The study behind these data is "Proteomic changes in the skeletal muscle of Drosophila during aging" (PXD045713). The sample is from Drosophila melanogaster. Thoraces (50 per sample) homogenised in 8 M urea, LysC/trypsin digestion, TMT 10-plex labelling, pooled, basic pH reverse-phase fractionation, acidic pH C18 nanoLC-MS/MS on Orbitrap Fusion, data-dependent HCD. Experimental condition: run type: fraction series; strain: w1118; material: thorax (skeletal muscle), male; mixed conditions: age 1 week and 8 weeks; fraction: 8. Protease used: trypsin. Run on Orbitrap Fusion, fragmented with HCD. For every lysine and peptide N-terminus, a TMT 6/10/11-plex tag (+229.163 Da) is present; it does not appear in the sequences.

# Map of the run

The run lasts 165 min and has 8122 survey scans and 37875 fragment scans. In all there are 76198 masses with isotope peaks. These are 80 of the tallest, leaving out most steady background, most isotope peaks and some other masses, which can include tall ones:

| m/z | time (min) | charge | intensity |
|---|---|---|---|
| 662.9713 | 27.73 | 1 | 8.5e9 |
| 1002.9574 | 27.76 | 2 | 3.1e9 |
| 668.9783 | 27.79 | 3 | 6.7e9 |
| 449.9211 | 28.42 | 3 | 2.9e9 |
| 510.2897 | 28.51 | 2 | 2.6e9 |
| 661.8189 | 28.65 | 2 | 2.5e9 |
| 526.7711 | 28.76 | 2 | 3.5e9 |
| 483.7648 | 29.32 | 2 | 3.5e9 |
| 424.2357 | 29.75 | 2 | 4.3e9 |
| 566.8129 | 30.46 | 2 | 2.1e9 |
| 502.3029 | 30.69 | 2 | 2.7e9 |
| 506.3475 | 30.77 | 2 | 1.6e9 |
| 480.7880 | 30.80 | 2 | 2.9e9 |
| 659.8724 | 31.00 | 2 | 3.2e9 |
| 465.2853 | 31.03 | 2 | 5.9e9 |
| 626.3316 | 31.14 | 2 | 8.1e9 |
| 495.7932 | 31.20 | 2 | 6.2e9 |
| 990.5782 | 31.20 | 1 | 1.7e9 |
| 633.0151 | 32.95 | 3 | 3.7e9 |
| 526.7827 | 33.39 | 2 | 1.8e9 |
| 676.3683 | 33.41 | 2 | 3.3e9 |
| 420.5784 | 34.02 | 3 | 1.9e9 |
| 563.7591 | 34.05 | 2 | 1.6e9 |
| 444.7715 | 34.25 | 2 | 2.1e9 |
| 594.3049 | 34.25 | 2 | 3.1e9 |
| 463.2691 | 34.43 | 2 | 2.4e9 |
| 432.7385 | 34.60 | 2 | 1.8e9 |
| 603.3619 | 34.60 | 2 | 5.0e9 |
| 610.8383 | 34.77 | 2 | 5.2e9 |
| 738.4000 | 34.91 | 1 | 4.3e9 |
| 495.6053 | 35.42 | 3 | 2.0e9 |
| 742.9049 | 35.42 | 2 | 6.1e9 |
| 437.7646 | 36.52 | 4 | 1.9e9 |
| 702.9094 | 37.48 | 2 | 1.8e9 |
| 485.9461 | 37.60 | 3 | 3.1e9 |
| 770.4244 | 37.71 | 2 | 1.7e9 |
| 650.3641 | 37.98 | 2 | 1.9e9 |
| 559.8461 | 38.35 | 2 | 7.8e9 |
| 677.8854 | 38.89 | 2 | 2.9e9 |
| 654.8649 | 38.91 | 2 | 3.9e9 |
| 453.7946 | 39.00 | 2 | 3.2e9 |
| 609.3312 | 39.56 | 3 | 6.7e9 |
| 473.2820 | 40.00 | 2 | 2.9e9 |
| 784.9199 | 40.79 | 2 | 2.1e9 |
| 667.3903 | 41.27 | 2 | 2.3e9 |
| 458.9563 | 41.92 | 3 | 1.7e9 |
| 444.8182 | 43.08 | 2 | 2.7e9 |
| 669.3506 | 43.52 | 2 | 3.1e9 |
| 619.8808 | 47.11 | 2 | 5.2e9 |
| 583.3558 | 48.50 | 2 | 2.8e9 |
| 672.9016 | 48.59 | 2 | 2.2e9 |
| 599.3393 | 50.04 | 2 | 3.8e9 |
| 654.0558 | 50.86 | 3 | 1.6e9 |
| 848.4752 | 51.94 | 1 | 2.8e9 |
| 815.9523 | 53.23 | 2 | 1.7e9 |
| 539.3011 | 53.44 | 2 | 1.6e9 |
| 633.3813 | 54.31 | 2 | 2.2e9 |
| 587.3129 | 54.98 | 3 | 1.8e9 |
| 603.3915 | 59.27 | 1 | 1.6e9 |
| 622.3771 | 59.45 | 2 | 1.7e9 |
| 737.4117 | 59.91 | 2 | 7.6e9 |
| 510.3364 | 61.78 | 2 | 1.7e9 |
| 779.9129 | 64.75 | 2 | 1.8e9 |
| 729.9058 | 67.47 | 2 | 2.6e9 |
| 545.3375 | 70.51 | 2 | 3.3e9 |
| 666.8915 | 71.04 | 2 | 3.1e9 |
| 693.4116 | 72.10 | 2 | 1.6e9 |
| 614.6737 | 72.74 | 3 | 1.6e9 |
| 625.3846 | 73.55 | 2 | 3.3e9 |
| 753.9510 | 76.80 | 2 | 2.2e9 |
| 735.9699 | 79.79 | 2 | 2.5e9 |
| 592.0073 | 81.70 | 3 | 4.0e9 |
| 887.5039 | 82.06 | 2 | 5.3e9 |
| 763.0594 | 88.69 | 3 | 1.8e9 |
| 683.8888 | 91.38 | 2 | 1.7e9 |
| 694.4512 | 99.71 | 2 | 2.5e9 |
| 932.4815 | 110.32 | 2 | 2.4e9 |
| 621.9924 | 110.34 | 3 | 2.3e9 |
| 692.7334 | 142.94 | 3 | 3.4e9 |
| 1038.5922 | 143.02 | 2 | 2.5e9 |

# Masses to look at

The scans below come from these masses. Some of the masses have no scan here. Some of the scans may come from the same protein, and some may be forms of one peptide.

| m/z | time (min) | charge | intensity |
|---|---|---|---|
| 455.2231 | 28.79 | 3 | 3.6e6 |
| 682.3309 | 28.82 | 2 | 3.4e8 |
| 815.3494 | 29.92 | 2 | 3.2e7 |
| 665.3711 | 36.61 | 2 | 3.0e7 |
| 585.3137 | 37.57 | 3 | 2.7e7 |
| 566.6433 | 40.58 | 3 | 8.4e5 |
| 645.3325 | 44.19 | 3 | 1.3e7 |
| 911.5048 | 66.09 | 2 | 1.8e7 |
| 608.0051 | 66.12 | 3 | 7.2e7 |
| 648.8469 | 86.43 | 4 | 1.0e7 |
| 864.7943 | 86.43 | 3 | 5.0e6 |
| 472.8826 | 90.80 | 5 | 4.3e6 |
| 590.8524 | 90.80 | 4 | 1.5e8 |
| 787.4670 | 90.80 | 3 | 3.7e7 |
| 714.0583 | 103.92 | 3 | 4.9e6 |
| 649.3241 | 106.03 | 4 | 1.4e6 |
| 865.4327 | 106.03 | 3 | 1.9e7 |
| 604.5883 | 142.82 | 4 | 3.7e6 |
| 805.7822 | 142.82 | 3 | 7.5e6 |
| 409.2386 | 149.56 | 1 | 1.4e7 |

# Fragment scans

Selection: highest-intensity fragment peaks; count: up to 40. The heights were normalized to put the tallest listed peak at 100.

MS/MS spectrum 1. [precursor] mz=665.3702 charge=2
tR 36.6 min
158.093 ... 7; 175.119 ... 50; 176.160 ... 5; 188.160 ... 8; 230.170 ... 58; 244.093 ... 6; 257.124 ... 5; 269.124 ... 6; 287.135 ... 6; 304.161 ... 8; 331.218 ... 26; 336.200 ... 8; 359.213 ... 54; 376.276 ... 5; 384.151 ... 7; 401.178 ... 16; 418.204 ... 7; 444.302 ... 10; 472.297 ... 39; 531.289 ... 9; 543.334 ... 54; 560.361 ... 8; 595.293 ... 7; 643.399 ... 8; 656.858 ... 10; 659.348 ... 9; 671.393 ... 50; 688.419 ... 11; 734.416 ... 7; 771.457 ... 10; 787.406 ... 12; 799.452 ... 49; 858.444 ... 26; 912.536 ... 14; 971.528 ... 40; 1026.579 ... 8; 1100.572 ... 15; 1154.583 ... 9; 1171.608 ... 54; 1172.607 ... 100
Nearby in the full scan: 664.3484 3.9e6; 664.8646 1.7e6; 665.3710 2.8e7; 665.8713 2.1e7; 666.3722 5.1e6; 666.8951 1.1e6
Putative peptide: ELAQQLNER (very strong, 99%)
Source protein: FACT complex subunit spt16 (dre4, Q8IRG6)
Fragment annotation: 230.170 (intact tag), 543.334 (b(3)), 359.213 (b(1)), 671.393 (b(4)), 175.119 (y(1)), 799.452 (b(5)), 971.528 (y(8)), 472.297 (b(2)), 858.444 (y(7)), 331.218 (a(1)), 401.178 (y(3)-NH3), 912.536 (b(6)), 787.406 (y(6)), 771.457 (a(5)), 444.302 (a(2)), 656.858 (precursor-NH3^2), 531.289 (y(4)), 659.348 (y(5)), 1026.579 (b(7)), 643.399 (a(4)), 304.161 (y(2)), 418.204 (y(3)), 158.093 (y(1)-NH3), 287.135 (y(2)-NH3), 244.093 (int NE), 257.124 (int QQ)

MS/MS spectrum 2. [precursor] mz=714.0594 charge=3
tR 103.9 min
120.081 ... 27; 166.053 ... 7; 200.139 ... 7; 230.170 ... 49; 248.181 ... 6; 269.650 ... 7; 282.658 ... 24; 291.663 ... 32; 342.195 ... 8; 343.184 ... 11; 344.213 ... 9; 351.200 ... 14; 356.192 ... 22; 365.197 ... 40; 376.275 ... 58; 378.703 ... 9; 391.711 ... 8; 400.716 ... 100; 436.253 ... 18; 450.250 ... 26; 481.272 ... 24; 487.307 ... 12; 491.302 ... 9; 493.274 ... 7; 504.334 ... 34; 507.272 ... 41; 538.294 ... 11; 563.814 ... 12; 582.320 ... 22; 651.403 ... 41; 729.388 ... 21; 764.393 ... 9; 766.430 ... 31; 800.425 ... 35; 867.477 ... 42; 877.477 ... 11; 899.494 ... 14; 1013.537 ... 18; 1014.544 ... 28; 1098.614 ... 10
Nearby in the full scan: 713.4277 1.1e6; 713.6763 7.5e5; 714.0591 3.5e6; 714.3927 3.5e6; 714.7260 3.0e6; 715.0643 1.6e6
Putative peptide: NHTFAVNLFTDFQK (very strong, 99%)
Source protein: Eukaryotic translation initiation factor 3 subunit B (eIF3b, Q0E940)
Fragment annotation: 400.716 (b(5)^2), 376.275 (y(1)), 230.170 (intact tag), 867.477 (y(5)), 651.403 (y(3)), 507.272 (b(7)^2), 365.197 (b(4)^2), 800.425 (b(5)), 504.334 (y(2)), 291.663 (b(3)^2), 766.430 (y(4)), 1014.544 (y(6)), 120.081 (immonium F), 450.250 (b(6)^2), 282.658 (b(3)-H2O^2), 481.272 (b(2)), 356.192 (b(4)-H2O^2), 582.320 (b(3)), 729.388 (b(4)), 1013.537 (b(7)), 899.494 (b(6)), 563.814 (b(8)^2), 487.307 (y(2)-NH3), 344.213 (b(1)), 391.711 (b(5)-H2O^2)

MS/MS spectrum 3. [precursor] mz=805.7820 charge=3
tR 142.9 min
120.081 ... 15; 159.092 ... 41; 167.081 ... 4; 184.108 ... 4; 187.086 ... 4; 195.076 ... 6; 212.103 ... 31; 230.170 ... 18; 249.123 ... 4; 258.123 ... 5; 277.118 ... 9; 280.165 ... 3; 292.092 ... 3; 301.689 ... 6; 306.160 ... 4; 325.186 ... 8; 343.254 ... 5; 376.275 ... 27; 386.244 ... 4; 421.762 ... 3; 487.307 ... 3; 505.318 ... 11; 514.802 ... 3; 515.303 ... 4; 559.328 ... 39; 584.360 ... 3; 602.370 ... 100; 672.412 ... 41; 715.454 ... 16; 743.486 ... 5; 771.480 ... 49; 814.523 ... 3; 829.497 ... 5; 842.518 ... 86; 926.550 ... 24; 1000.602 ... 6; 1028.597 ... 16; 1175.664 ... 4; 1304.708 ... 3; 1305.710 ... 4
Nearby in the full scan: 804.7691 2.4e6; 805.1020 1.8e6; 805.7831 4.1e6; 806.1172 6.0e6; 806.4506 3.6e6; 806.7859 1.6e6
Putative peptide: LTDLVAWFEANPNLPEK (very strong, 99%)
Source protein: RH61816p (Dmel\CG3091, Q9W503)
Fragment annotation: 602.370 (y(3)), 842.518 (b(6)), 771.480 (b(5)), 159.092 (immonium W), 672.412 (b(4)), 559.328 (b(3)), 212.103 (int NP), 376.275 (y(1)), 926.550 (y(6)), 230.170 (intact tag), 1028.597 (b(7)), 715.454 (y(4)), 120.081 (immonium F), 505.318 (y(2)), 277.118 (int FE), 325.186 (int PNL), 1000.602 (a(7)), 301.689 (y(3)^2), 829.497 (y(5)), 743.486 (a(5)), 343.254 (b(1)), 258.123 (int AW), 184.108 (int NP-CO), 1305.710 (b(9)+i), 249.123 (int FE-CO), 1175.664 (b(8)), 1304.708 (b(9)), 814.523 (a(6)), 487.307 (y(2)-H2O), 584.360 (y(3)-H2O)

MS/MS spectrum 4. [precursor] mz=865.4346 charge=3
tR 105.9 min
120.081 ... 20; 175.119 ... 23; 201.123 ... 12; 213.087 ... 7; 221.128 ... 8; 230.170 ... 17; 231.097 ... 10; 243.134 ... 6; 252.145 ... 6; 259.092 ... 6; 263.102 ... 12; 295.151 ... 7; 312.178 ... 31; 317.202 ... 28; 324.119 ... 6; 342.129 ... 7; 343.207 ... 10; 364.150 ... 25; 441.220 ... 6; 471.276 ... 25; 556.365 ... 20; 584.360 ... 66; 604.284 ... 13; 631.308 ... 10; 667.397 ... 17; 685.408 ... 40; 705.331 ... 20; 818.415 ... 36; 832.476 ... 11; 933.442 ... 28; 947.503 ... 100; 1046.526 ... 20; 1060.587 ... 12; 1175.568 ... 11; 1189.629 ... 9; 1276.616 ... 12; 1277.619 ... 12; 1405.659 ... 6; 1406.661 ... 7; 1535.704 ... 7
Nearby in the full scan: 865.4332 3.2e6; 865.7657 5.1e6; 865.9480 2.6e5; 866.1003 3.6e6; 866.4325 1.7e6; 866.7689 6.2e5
Putative peptide: SPGITFDIEETELDLTYEHR (very strong, 99%)
Source protein: Glucose-6-phosphate 1-dehydrogenase (G6pd, P12646)
Fragment annotation: 947.503 (b(7)), 584.360 (b(4)), 685.408 (b(5)), 818.415 (y(6)), 312.178 (y(2)), 933.442 (y(7)), 317.202 (b(1)), 471.276 (b(3)), 364.150 (int TFD), 175.119 (y(1)), 556.365 (a(4)), 120.081 (immonium F), 1046.526 (y(8)), 705.331 (y(5)), 667.397 (b(5)-H2O), 230.170 (intact tag), 604.284 (y(4)), 263.102 (int FD), 1060.587 (b(8)), 1277.619 (y(10)+i), 1276.616 (y(10)), 1175.568 (y(9)), 832.476 (b(6)), 631.308 (int PGITFD), 231.097 (int ET), 1189.629 (b(9)), 295.151 (y(2)-NH3), 213.087 (int ET-H2O), 1406.661 (y(11)+i), 441.220 (y(3)), 1405.659 (y(11)), 243.134 (int IE), 259.092 (int EE)

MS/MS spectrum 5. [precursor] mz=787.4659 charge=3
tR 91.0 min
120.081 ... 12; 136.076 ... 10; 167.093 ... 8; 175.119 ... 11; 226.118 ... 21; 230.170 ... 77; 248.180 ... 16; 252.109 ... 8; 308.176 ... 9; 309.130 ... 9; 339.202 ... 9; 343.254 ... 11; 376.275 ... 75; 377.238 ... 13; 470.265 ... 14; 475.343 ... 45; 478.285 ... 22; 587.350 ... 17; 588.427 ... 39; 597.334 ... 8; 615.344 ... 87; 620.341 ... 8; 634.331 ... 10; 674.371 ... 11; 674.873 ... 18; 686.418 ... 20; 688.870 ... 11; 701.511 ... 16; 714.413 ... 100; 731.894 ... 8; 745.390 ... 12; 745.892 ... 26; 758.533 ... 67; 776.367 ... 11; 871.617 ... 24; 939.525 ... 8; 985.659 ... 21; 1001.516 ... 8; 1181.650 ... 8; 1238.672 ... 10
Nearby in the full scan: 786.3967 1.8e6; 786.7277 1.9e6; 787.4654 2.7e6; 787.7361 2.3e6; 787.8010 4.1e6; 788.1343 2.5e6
Putative peptide: FTHVPQLEGHNIGLLVK (very strong, 99%)
Source protein: Uncharacterized protein, isoform M (CG8154, M9PF57)
Fragment annotation: 714.413 (b(4)), 615.344 (b(3)), 230.170 (intact tag), 376.275 (y(1)), 758.533 (y(5)), 475.343 (y(2)), 588.427 (y(3)), 871.617 (y(6)), 478.285 (b(2)), 226.118 (int PQ), 985.659 (y(7)), 686.418 (a(4)), 587.350 (a(3)), 701.511 (y(4)), 470.265 (b(6)^2), 377.238 (b(1)), 745.390 (b(11)^2), 120.081 (immonium F), 1238.672 (b(9)), 339.202 (int PQL), 308.176 (b(3)^2), 309.130 (int GHN), 252.109 (int HN), 939.525 (b(6)), 597.334 (b(3)-H2O), 1181.650 (b(8))

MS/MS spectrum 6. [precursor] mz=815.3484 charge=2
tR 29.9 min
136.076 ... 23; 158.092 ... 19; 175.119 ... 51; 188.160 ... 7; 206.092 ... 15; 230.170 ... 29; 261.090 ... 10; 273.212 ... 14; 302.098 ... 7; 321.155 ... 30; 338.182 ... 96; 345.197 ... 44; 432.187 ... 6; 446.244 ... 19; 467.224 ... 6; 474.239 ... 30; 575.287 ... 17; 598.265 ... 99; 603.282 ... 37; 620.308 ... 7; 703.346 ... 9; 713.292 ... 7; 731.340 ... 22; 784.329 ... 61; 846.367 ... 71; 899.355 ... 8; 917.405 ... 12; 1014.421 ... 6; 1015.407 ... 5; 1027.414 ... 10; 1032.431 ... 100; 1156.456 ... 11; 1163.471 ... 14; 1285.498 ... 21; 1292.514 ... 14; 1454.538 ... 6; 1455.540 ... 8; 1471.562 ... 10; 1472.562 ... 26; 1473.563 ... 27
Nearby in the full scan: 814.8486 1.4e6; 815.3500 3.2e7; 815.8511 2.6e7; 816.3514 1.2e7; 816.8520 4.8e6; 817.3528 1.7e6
Putative peptide: DEEQDADMEYR (very strong, 99%)
Source protein: Uncharacterized protein, isoform M (CG8154, M9PF57)
Fragment annotation: 1032.431 (b(7)), 598.265 (y(4)), 338.182 (y(2)), 846.367 (b(5)), 784.329 (y(6)), 175.119 (y(1)), 345.197 (b(1)), 603.282 (b(3)), 321.155 (y(2)-NH3), 474.239 (b(2)), 230.170 (intact tag), 136.076 (immonium Y), 731.340 (b(4)), 1285.498 (y(10)), 446.244 (a(2)), 158.092 (y(1)-NH3), 575.287 (a(3)), 1292.514 (b(9)), 1163.471 (b(8)), 917.405 (b(6)), 1156.456 (y(9)), 1027.414 (y(8)), 261.090 (int ME), 703.346 (a(4)), 899.355 (y(7)), 302.098 (int DAD), 713.292 (y(5)), 467.224 (y(3)), 1014.421 (b(7)-H2O), 1015.407 (b(7)-NH3)

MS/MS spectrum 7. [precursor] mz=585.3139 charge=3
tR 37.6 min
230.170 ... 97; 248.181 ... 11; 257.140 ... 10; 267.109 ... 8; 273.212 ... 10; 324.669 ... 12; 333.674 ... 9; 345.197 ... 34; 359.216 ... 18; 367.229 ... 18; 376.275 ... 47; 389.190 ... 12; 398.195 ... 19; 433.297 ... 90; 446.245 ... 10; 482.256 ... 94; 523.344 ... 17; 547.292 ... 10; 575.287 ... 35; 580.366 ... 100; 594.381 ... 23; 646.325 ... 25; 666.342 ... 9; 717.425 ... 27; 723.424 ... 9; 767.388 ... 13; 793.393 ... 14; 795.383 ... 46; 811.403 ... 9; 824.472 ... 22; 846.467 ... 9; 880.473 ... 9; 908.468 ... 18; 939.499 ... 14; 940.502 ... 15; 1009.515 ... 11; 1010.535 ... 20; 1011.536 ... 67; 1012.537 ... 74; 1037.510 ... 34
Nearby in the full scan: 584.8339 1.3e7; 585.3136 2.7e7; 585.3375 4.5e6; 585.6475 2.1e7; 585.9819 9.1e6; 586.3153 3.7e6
Putative peptide: HDPSELEHFGK (very strong, 99%)
Source protein: IA-2 protein tyrosine phosphatase, isoform C (IA-2, Q9VPV8)
Fragment annotation: 580.366 (y(3)), 230.170 (intact tag), 482.256 (b(2)), 433.297 (y(2)), 376.275 (y(1)), 795.383 (b(5)), 1037.510 (b(7)), 717.425 (y(4)), 398.195 (b(5)^2), 359.216 (y(4)^2), 367.229 (b(1)), 908.468 (b(6)), 767.388 (a(5)), 324.669 (b(4)-H2O^2), 389.190 (b(5)-H2O^2), 1009.515 (a(7)), 880.473 (a(6)), 333.674 (b(4)^2), 846.467 (y(5)), 666.342 (b(4)), 267.109 (int EH)

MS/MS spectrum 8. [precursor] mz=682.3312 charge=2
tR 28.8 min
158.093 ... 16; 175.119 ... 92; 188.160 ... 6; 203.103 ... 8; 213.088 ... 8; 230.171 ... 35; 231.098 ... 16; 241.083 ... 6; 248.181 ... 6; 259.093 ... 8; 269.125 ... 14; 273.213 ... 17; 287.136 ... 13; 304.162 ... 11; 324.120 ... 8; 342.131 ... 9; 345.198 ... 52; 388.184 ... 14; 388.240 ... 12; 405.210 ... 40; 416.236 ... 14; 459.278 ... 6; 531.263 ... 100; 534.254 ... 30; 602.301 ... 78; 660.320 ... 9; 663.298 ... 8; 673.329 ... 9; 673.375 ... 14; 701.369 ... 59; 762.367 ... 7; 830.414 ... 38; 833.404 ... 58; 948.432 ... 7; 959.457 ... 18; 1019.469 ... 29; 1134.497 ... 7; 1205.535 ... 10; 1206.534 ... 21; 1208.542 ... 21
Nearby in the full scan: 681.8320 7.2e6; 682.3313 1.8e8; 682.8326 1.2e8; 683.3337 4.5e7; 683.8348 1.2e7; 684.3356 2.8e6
Putative peptide: DADAVEETER (very strong, 99%)
Source protein: Uncharacterized protein, isoform M (CG8154, M9PF57)
Fragment annotation: 531.263 (b(3)), 175.119 (y(1)), 602.301 (b(4)), 701.369 (b(5)), 833.404 (y(7)), 345.198 (b(1)), 405.210 (y(3)), 830.414 (b(6)), 230.171 (intact tag), 534.254 (y(4)), 1019.469 (y(9)), 959.457 (b(7)), 231.098 (int ET), 158.093 (y(1)-NH3), 416.236 (b(2)), 388.184 (y(3)-NH3), 673.375 (a(5)), 287.136 (y(2)-NH3), 388.240 (a(2)), 304.162 (y(2)), 673.329 (precursor-H2O^2), 663.298 (y(5)), 259.093 (int EE), 203.103 (int ET-CO), 213.088 (int ET-H2O), 762.367 (y(6)), 948.432 (y(8)), 241.083 (int EE-H2O)

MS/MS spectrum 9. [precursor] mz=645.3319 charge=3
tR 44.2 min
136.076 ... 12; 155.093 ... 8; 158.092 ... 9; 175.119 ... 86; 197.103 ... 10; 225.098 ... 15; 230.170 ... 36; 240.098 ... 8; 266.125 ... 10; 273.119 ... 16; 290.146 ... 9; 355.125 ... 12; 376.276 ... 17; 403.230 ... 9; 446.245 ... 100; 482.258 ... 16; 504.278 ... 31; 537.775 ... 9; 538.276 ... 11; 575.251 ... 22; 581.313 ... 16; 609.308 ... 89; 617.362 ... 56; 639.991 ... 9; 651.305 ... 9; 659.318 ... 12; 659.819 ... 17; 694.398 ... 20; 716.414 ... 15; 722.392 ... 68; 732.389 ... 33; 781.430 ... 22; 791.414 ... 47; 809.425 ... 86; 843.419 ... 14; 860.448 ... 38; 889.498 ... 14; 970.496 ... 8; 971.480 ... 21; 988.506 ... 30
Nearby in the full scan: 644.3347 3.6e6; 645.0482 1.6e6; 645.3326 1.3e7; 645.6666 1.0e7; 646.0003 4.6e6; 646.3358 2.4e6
Putative peptide: TDYLSHQQDITIDR (very strong, 99%)
Source protein: Uncharacterized protein, isoform M (CG8154, M9PF57)
Fragment annotation: 446.245 (b(2)), 609.308 (b(3)), 175.119 (y(1)), 809.425 (b(5)), 722.392 (b(4)), 617.362 (y(5)), 791.414 (b(5)-H2O), 860.448 (y(7)), 230.170 (intact tag), 732.389 (y(6)), 504.278 (y(4)), 988.506 (y(8)), 781.430 (a(5)), 971.480 (y(8)-NH3), 694.398 (a(4)), 659.819 (b(9)^2+i), 581.313 (a(3)), 273.119 (y(2)-NH3), 225.098 (int SH), 843.419 (y(7)-NH3), 659.318 (b(9)^2), 136.076 (immonium Y), 538.276 (b(7)^2+i), 266.125 (int HQ), 197.103 (int SH-CO), 537.775 (b(7)^2), 158.092 (y(1)-NH3), 403.230 (y(3)), 290.146 (y(2)), 970.496 (y(8)-H2O)

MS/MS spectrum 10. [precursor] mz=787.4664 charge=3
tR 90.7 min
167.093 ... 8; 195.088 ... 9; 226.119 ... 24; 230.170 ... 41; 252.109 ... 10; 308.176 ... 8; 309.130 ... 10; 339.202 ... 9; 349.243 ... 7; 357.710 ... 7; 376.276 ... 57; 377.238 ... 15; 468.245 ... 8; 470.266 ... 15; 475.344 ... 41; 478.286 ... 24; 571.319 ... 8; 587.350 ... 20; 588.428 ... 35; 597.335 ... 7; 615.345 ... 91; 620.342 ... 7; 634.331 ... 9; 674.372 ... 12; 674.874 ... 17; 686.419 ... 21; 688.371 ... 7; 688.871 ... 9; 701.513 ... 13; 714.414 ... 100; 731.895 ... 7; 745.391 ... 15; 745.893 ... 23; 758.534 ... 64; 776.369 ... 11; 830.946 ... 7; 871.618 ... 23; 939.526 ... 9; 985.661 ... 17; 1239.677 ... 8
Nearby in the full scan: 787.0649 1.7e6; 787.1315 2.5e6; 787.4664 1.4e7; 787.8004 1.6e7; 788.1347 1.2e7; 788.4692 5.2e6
The same precursor as scan 5 and at about the same time. The peaks in common include scan 5's b(11)^2, y(1), y(2), y(3), y(4), y(5), y(6) and y(7).
Putative peptide: FTHVPQLEGHNIGLLVK (very strong, 99%)
Source protein: Uncharacterized protein, isoform M (CG8154, M9PF57)
Fragment annotation: 714.414 (b(4)), 615.345 (b(3)), 758.534 (y(5)), 376.276 (y(1)), 230.170 (intact tag), 475.344 (y(2)), 588.428 (y(3)), 478.286 (b(2)), 226.119 (int PQ), 745.893 (b(11)^2+i), 871.618 (y(6)), 686.419 (a(4)), 587.350 (a(3)), 985.661 (y(7)), 470.266 (b(6)^2), 745.391 (b(11)^2), 377.238 (b(1)), 701.513 (y(4)), 252.109 (int HN), 309.130 (int GHN), 339.202 (int PQL), 195.088 (int GH), 688.871 (b(10)^2+i), 939.526 (b(6)), 308.176 (b(3)^2), 468.245 (int PQLE), 167.093 (int GH-CO), 597.335 (b(3)-H2O), 688.371 (b(10)^2), 357.710 (b(4)^2), 349.243 (a(1))

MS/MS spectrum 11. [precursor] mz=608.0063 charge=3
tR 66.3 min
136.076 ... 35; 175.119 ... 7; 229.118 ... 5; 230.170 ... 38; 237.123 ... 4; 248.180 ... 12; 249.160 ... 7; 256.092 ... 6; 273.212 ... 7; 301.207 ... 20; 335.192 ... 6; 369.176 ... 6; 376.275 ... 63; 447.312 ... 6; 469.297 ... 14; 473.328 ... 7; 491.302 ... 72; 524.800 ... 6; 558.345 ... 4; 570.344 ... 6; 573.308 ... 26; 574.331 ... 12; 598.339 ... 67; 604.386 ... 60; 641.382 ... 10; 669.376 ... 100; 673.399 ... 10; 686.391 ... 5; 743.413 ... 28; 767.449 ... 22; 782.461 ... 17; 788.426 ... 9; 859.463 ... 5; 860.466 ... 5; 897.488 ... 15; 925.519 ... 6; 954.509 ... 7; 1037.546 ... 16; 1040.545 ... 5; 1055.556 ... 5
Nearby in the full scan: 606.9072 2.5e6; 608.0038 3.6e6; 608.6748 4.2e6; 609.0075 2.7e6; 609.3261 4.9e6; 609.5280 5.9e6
Putative peptide: APAEAIDGTYIDK (very strong, 99%)
Source protein: Small ribosomal subunit protein uS17 (RpS11-RB, C4JD65)
Fragment annotation: 669.376 (b(5)), 491.302 (y(2)), 598.339 (b(4)), 376.275 (y(1)), 604.386 (y(3)), 230.170 (intact tag), 136.076 (immonium Y), 767.449 (y(4)), 301.207 (b(1)), 782.461 (b(6)), 1037.546 (b(9)-H2O), 897.488 (b(7)), 469.297 (b(3)), 641.382 (a(5)), 954.509 (b(8)), 273.212 (a(1)), 570.344 (a(4)), 369.176 (int PAEA), 925.519 (y(6)), 1040.545 (y(7)), 229.118 (int ID), 1055.556 (b(9))

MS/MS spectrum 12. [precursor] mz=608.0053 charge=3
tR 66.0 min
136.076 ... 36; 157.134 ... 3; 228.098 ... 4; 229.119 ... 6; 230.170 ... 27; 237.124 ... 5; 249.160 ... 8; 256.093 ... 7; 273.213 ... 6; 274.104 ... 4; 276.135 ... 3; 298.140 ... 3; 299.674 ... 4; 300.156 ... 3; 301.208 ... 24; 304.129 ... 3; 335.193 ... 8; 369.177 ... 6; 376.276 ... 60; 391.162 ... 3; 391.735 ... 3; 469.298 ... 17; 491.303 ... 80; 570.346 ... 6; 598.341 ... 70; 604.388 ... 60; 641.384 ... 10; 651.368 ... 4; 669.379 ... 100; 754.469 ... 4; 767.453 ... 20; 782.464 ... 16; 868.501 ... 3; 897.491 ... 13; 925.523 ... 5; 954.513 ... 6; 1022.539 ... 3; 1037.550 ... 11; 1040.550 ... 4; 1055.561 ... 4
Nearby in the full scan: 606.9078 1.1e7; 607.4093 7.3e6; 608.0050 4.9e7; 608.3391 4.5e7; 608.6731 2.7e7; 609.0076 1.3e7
The same precursor as scan 11 and at about the same time. Recurring here: that scan's b(8), b(9), y(1), y(2), y(3), y(4), y(6) and y(7).
Putative peptide: APAEAIDGTYIDK (very strong, 99%)
Source protein: Small ribosomal subunit protein uS17 (RpS11-RB, C4JD65)
Fragment annotation: 669.379 (b(5)), 491.303 (y(2)), 598.341 (b(4)), 376.276 (y(1)), 604.388 (y(3)), 136.076 (immonium Y), 230.170 (intact tag), 301.208 (b(1)), 767.453 (y(4)), 469.298 (b(3)), 782.464 (b(6)), 897.491 (b(7)), 1037.550 (b(9)-H2O), 641.384 (a(5)), 256.093 (int DGT-H2O), 570.346 (a(4)), 369.177 (int PAEA), 954.513 (b(8)), 229.119 (int ID), 273.213 (a(1)), 925.523 (y(6)), 1055.561 (b(9)), 1040.550 (y(7)), 651.368 (b(5)-H2O), 754.469 (a(6)), 274.104 (int DGT), 300.156 (int AID), 298.140 (int PAE), 868.501 (y(5)), 1022.539 (y(7)-H2O)

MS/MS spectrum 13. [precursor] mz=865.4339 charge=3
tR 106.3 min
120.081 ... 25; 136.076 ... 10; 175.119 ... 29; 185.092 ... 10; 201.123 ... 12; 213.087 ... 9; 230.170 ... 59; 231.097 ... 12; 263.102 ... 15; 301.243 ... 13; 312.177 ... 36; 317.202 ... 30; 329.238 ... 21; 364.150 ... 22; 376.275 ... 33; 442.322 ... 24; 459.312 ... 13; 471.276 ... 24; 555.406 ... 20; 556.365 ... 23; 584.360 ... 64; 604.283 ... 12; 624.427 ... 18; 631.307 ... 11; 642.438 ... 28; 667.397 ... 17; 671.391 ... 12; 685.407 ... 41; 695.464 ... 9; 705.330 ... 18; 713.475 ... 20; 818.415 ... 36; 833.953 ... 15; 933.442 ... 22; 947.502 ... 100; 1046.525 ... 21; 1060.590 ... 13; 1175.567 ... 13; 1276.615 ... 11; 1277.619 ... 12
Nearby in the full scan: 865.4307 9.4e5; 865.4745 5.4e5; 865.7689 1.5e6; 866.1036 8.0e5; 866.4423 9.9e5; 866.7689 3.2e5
The same precursor as scan 4 and at about the same time. The peaks in common include scan 4's y(2), y(4), y(5), y(6), y(7), y(8), y(9) and y(10).
Putative peptide: SPGITFDIEETELDLTYEHR (very strong, 99%)
Source protein: Glucose-6-phosphate 1-dehydrogenase (G6pd, P12646)
Fragment annotation: 947.502 (b(7)), 584.360 (b(4)), 230.170 (intact tag), 685.407 (b(5)), 818.415 (y(6)), 312.177 (y(2)), 317.202 (b(1)), 175.119 (y(1)), 120.081 (immonium F), 471.276 (b(3)), 556.365 (a(4)), 933.442 (y(7)), 364.150 (int TFD), 1046.525 (y(8)), 705.330 (y(5)), 667.397 (b(5)-H2O), 263.102 (int FD), 1060.590 (b(8)), 1175.567 (y(9)), 1277.619 (y(10)+i), 604.283 (y(4)), 231.097 (int ET), 631.307 (int PGITFD), 1276.615 (y(10)), 136.076 (immonium Y), 213.087 (int ET-H2O)

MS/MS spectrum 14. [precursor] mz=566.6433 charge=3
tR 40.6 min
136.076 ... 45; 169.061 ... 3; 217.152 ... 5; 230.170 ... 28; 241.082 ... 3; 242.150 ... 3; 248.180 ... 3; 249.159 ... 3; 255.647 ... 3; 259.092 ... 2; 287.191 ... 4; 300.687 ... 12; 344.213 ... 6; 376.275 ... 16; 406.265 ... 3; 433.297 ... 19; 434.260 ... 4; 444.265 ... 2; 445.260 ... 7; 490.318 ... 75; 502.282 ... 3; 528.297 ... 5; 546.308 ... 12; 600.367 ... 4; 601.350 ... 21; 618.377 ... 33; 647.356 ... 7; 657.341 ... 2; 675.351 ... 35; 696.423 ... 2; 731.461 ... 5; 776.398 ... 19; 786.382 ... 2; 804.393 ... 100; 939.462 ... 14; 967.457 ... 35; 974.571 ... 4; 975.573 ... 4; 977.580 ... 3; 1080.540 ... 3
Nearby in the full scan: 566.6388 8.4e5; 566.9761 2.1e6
Putative peptide: NTTEEYLQGGK (very strong, 99%)
Source protein: GH19680p (salt, Q95SK1)
Fragment annotation: 804.393 (b(5)), 490.318 (y(3)), 136.076 (immonium Y), 675.351 (b(4)), 967.457 (b(6)), 618.377 (y(4)), 230.170 (intact tag), 601.350 (y(4)-NH3), 433.297 (y(2)), 776.398 (a(5)), 376.275 (y(1)), 939.462 (a(6)), 546.308 (b(3)), 647.356 (a(4)), 445.260 (b(2)), 344.213 (b(1)), 731.461 (y(5)), 528.297 (b(3)-H2O), 217.152 (y(2)^2), 600.367 (y(4)-H2O), 1080.540 (b(7)), 242.150 (int LQ), 241.082 (int EE-H2O), 657.341 (b(4)-H2O), 259.092 (int EE), 786.382 (b(5)-H2O)

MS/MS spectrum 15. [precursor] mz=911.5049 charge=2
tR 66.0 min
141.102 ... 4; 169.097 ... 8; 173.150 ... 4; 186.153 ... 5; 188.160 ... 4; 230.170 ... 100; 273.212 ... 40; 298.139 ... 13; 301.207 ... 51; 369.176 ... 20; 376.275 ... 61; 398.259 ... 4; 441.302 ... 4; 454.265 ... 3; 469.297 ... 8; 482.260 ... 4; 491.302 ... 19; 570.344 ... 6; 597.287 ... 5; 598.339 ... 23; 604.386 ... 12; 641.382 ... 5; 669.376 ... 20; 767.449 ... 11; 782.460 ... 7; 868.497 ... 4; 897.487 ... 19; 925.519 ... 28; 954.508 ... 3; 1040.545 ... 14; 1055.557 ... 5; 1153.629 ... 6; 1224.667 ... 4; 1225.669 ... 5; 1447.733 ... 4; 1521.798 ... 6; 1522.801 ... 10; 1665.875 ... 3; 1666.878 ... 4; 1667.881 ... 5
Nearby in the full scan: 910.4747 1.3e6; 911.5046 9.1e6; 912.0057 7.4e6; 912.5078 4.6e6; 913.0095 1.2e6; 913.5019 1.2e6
The same neutral mass as scan 12, at another charge and at about the same time. Recurring here: that scan's b(9), y(1), y(2), y(3), y(4), y(5), y(6) and y(7).
Putative peptide: APAEAIDGTYIDK (very strong, 99%)
Source protein: Small ribosomal subunit protein uS17 (RpS11-RB, C4JD65)
Fragment annotation: 230.170 (intact tag), 376.275 (y(1)), 301.207 (b(1)), 273.212 (a(1)), 925.519 (y(6)), 598.339 (b(4)), 669.376 (b(5)), 369.176 (int PAEA), 491.302 (y(2)), 897.487 (b(7)), 1040.545 (y(7)), 298.139 (int PAE), 604.386 (y(3)), 767.449 (y(4)), 1522.801 (y(12)+i), 169.097 (int PA), 469.297 (b(3)), 782.460 (b(6)), 570.344 (a(4)), 1521.798 (y(12)), 1153.629 (y(8)), 597.287 (int PAEAID), 1225.669 (y(9)+i), 641.382 (a(5)), 1055.557 (b(9)), 1224.667 (y(9)), 398.259 (b(2)), 868.497 (y(5)), 441.302 (a(3)), 141.102 (int PA-CO), 482.260 (int PAEAI), 954.508 (b(8))

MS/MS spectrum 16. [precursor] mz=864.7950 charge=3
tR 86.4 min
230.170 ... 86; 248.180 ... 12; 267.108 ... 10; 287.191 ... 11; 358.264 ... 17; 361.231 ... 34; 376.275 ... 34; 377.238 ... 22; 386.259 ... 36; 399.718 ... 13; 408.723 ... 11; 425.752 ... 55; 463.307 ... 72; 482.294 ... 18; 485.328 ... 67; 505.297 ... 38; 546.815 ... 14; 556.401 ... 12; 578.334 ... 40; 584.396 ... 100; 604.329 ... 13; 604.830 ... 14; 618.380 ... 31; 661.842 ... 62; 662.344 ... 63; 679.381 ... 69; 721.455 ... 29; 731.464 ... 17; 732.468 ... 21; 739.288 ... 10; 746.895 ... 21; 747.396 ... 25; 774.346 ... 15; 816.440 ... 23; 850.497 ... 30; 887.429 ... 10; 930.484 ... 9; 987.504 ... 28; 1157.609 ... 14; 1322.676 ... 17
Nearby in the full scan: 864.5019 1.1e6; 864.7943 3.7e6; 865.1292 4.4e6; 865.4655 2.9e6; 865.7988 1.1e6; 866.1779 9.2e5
Putative peptide: GVVVHELEDDLGLGNHTDSK (very strong, 99%)
Source protein: Extracellular superoxide dismutase [Cu-Zn] (Sod3, Q7JR71)
Fragment annotation: 584.396 (b(4)), 230.170 (intact tag), 463.307 (y(2)), 679.381 (y(4)), 485.328 (b(3)), 662.344 (b(10)^2+i), 661.842 (b(10)^2), 425.752 (b(6)^2), 578.334 (y(3)), 386.259 (b(2)), 376.275 (y(1)), 361.231 (b(5)^2), 850.497 (b(6)), 721.455 (b(5)), 987.504 (y(7)), 747.396 (b(12)^2+i), 816.440 (y(5)), 746.895 (b(12)^2), 482.294 (b(7)^2), 358.264 (a(2)), 1322.676 (b(10)), 546.815 (b(8)^2), 1157.609 (y(9)), 604.830 (b(9)^2+i), 399.718 (y(5)-H2O^2), 604.329 (b(9)^2), 556.401 (a(4)), 287.191 (b(1)), 408.723 (y(5)^2), 267.108 (int HE), 930.484 (y(6))

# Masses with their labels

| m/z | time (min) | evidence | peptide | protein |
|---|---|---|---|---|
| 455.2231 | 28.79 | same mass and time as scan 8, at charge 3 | DADAVEETER | Uncharacterized protein, isoform M (M9PF57) |
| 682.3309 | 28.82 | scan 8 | DADAVEETER | Uncharacterized protein, isoform M (M9PF57) |
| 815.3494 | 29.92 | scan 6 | DEEQDADMEYR | Uncharacterized protein, isoform M (M9PF57) |
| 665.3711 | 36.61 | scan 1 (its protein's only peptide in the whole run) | ELAQQLNER | dre4 (rests on one peptide) |
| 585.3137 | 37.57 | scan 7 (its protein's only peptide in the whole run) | HDPSELEHFGK | IA-2 (rests on one peptide) |
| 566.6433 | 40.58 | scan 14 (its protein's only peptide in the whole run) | NTTEEYLQGGK | salt (rests on one peptide) |
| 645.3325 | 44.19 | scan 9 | TDYLSHQQDITIDR | Uncharacterized protein, isoform M (M9PF57) |
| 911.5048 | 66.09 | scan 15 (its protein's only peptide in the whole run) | APAEAIDGTYIDK | RpS11-RB (rests on one peptide) |
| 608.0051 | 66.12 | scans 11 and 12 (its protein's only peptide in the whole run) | APAEAIDGTYIDK | RpS11-RB (rests on one peptide) |
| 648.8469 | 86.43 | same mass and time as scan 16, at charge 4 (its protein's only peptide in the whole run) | GVVVHELEDDLGLGNHTDSK | Sod3 (rests on one peptide) |
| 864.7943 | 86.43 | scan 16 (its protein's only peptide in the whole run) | GVVVHELEDDLGLGNHTDSK | Sod3 (rests on one peptide) |
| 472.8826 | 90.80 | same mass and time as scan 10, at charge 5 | FTHVPQLEGHNIGLLVK | Uncharacterized protein, isoform M (M9PF57) |
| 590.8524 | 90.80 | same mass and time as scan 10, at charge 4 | FTHVPQLEGHNIGLLVK | Uncharacterized protein, isoform M (M9PF57) |
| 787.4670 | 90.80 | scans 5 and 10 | FTHVPQLEGHNIGLLVK | Uncharacterized protein, isoform M (M9PF57) |
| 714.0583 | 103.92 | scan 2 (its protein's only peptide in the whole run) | NHTFAVNLFTDFQK | eIF3b (rests on one peptide) |
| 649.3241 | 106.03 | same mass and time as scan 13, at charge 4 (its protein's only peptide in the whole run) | SPGITFDIEETELDLTYEHR | G6pd (rests on one peptide) |
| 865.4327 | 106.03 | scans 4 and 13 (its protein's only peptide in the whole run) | SPGITFDIEETELDLTYEHR | G6pd (rests on one peptide) |
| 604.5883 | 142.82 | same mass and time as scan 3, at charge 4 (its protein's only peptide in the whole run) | LTDLVAWFEANPNLPEK | RH61816p (Q9W503) (rests on one peptide) |
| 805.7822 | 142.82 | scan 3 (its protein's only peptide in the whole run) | LTDLVAWFEANPNLPEK | RH61816p (Q9W503) (rests on one peptide) |
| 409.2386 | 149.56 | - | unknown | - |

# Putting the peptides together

- Scans 5, 6, 8, 9 and 10: 4 peptides of Uncharacterized protein, isoform M (CG8154, M9PF57). These scans cover residues 111-124, 705-715, 829-838 and 1010-1026 of its 1385 residues.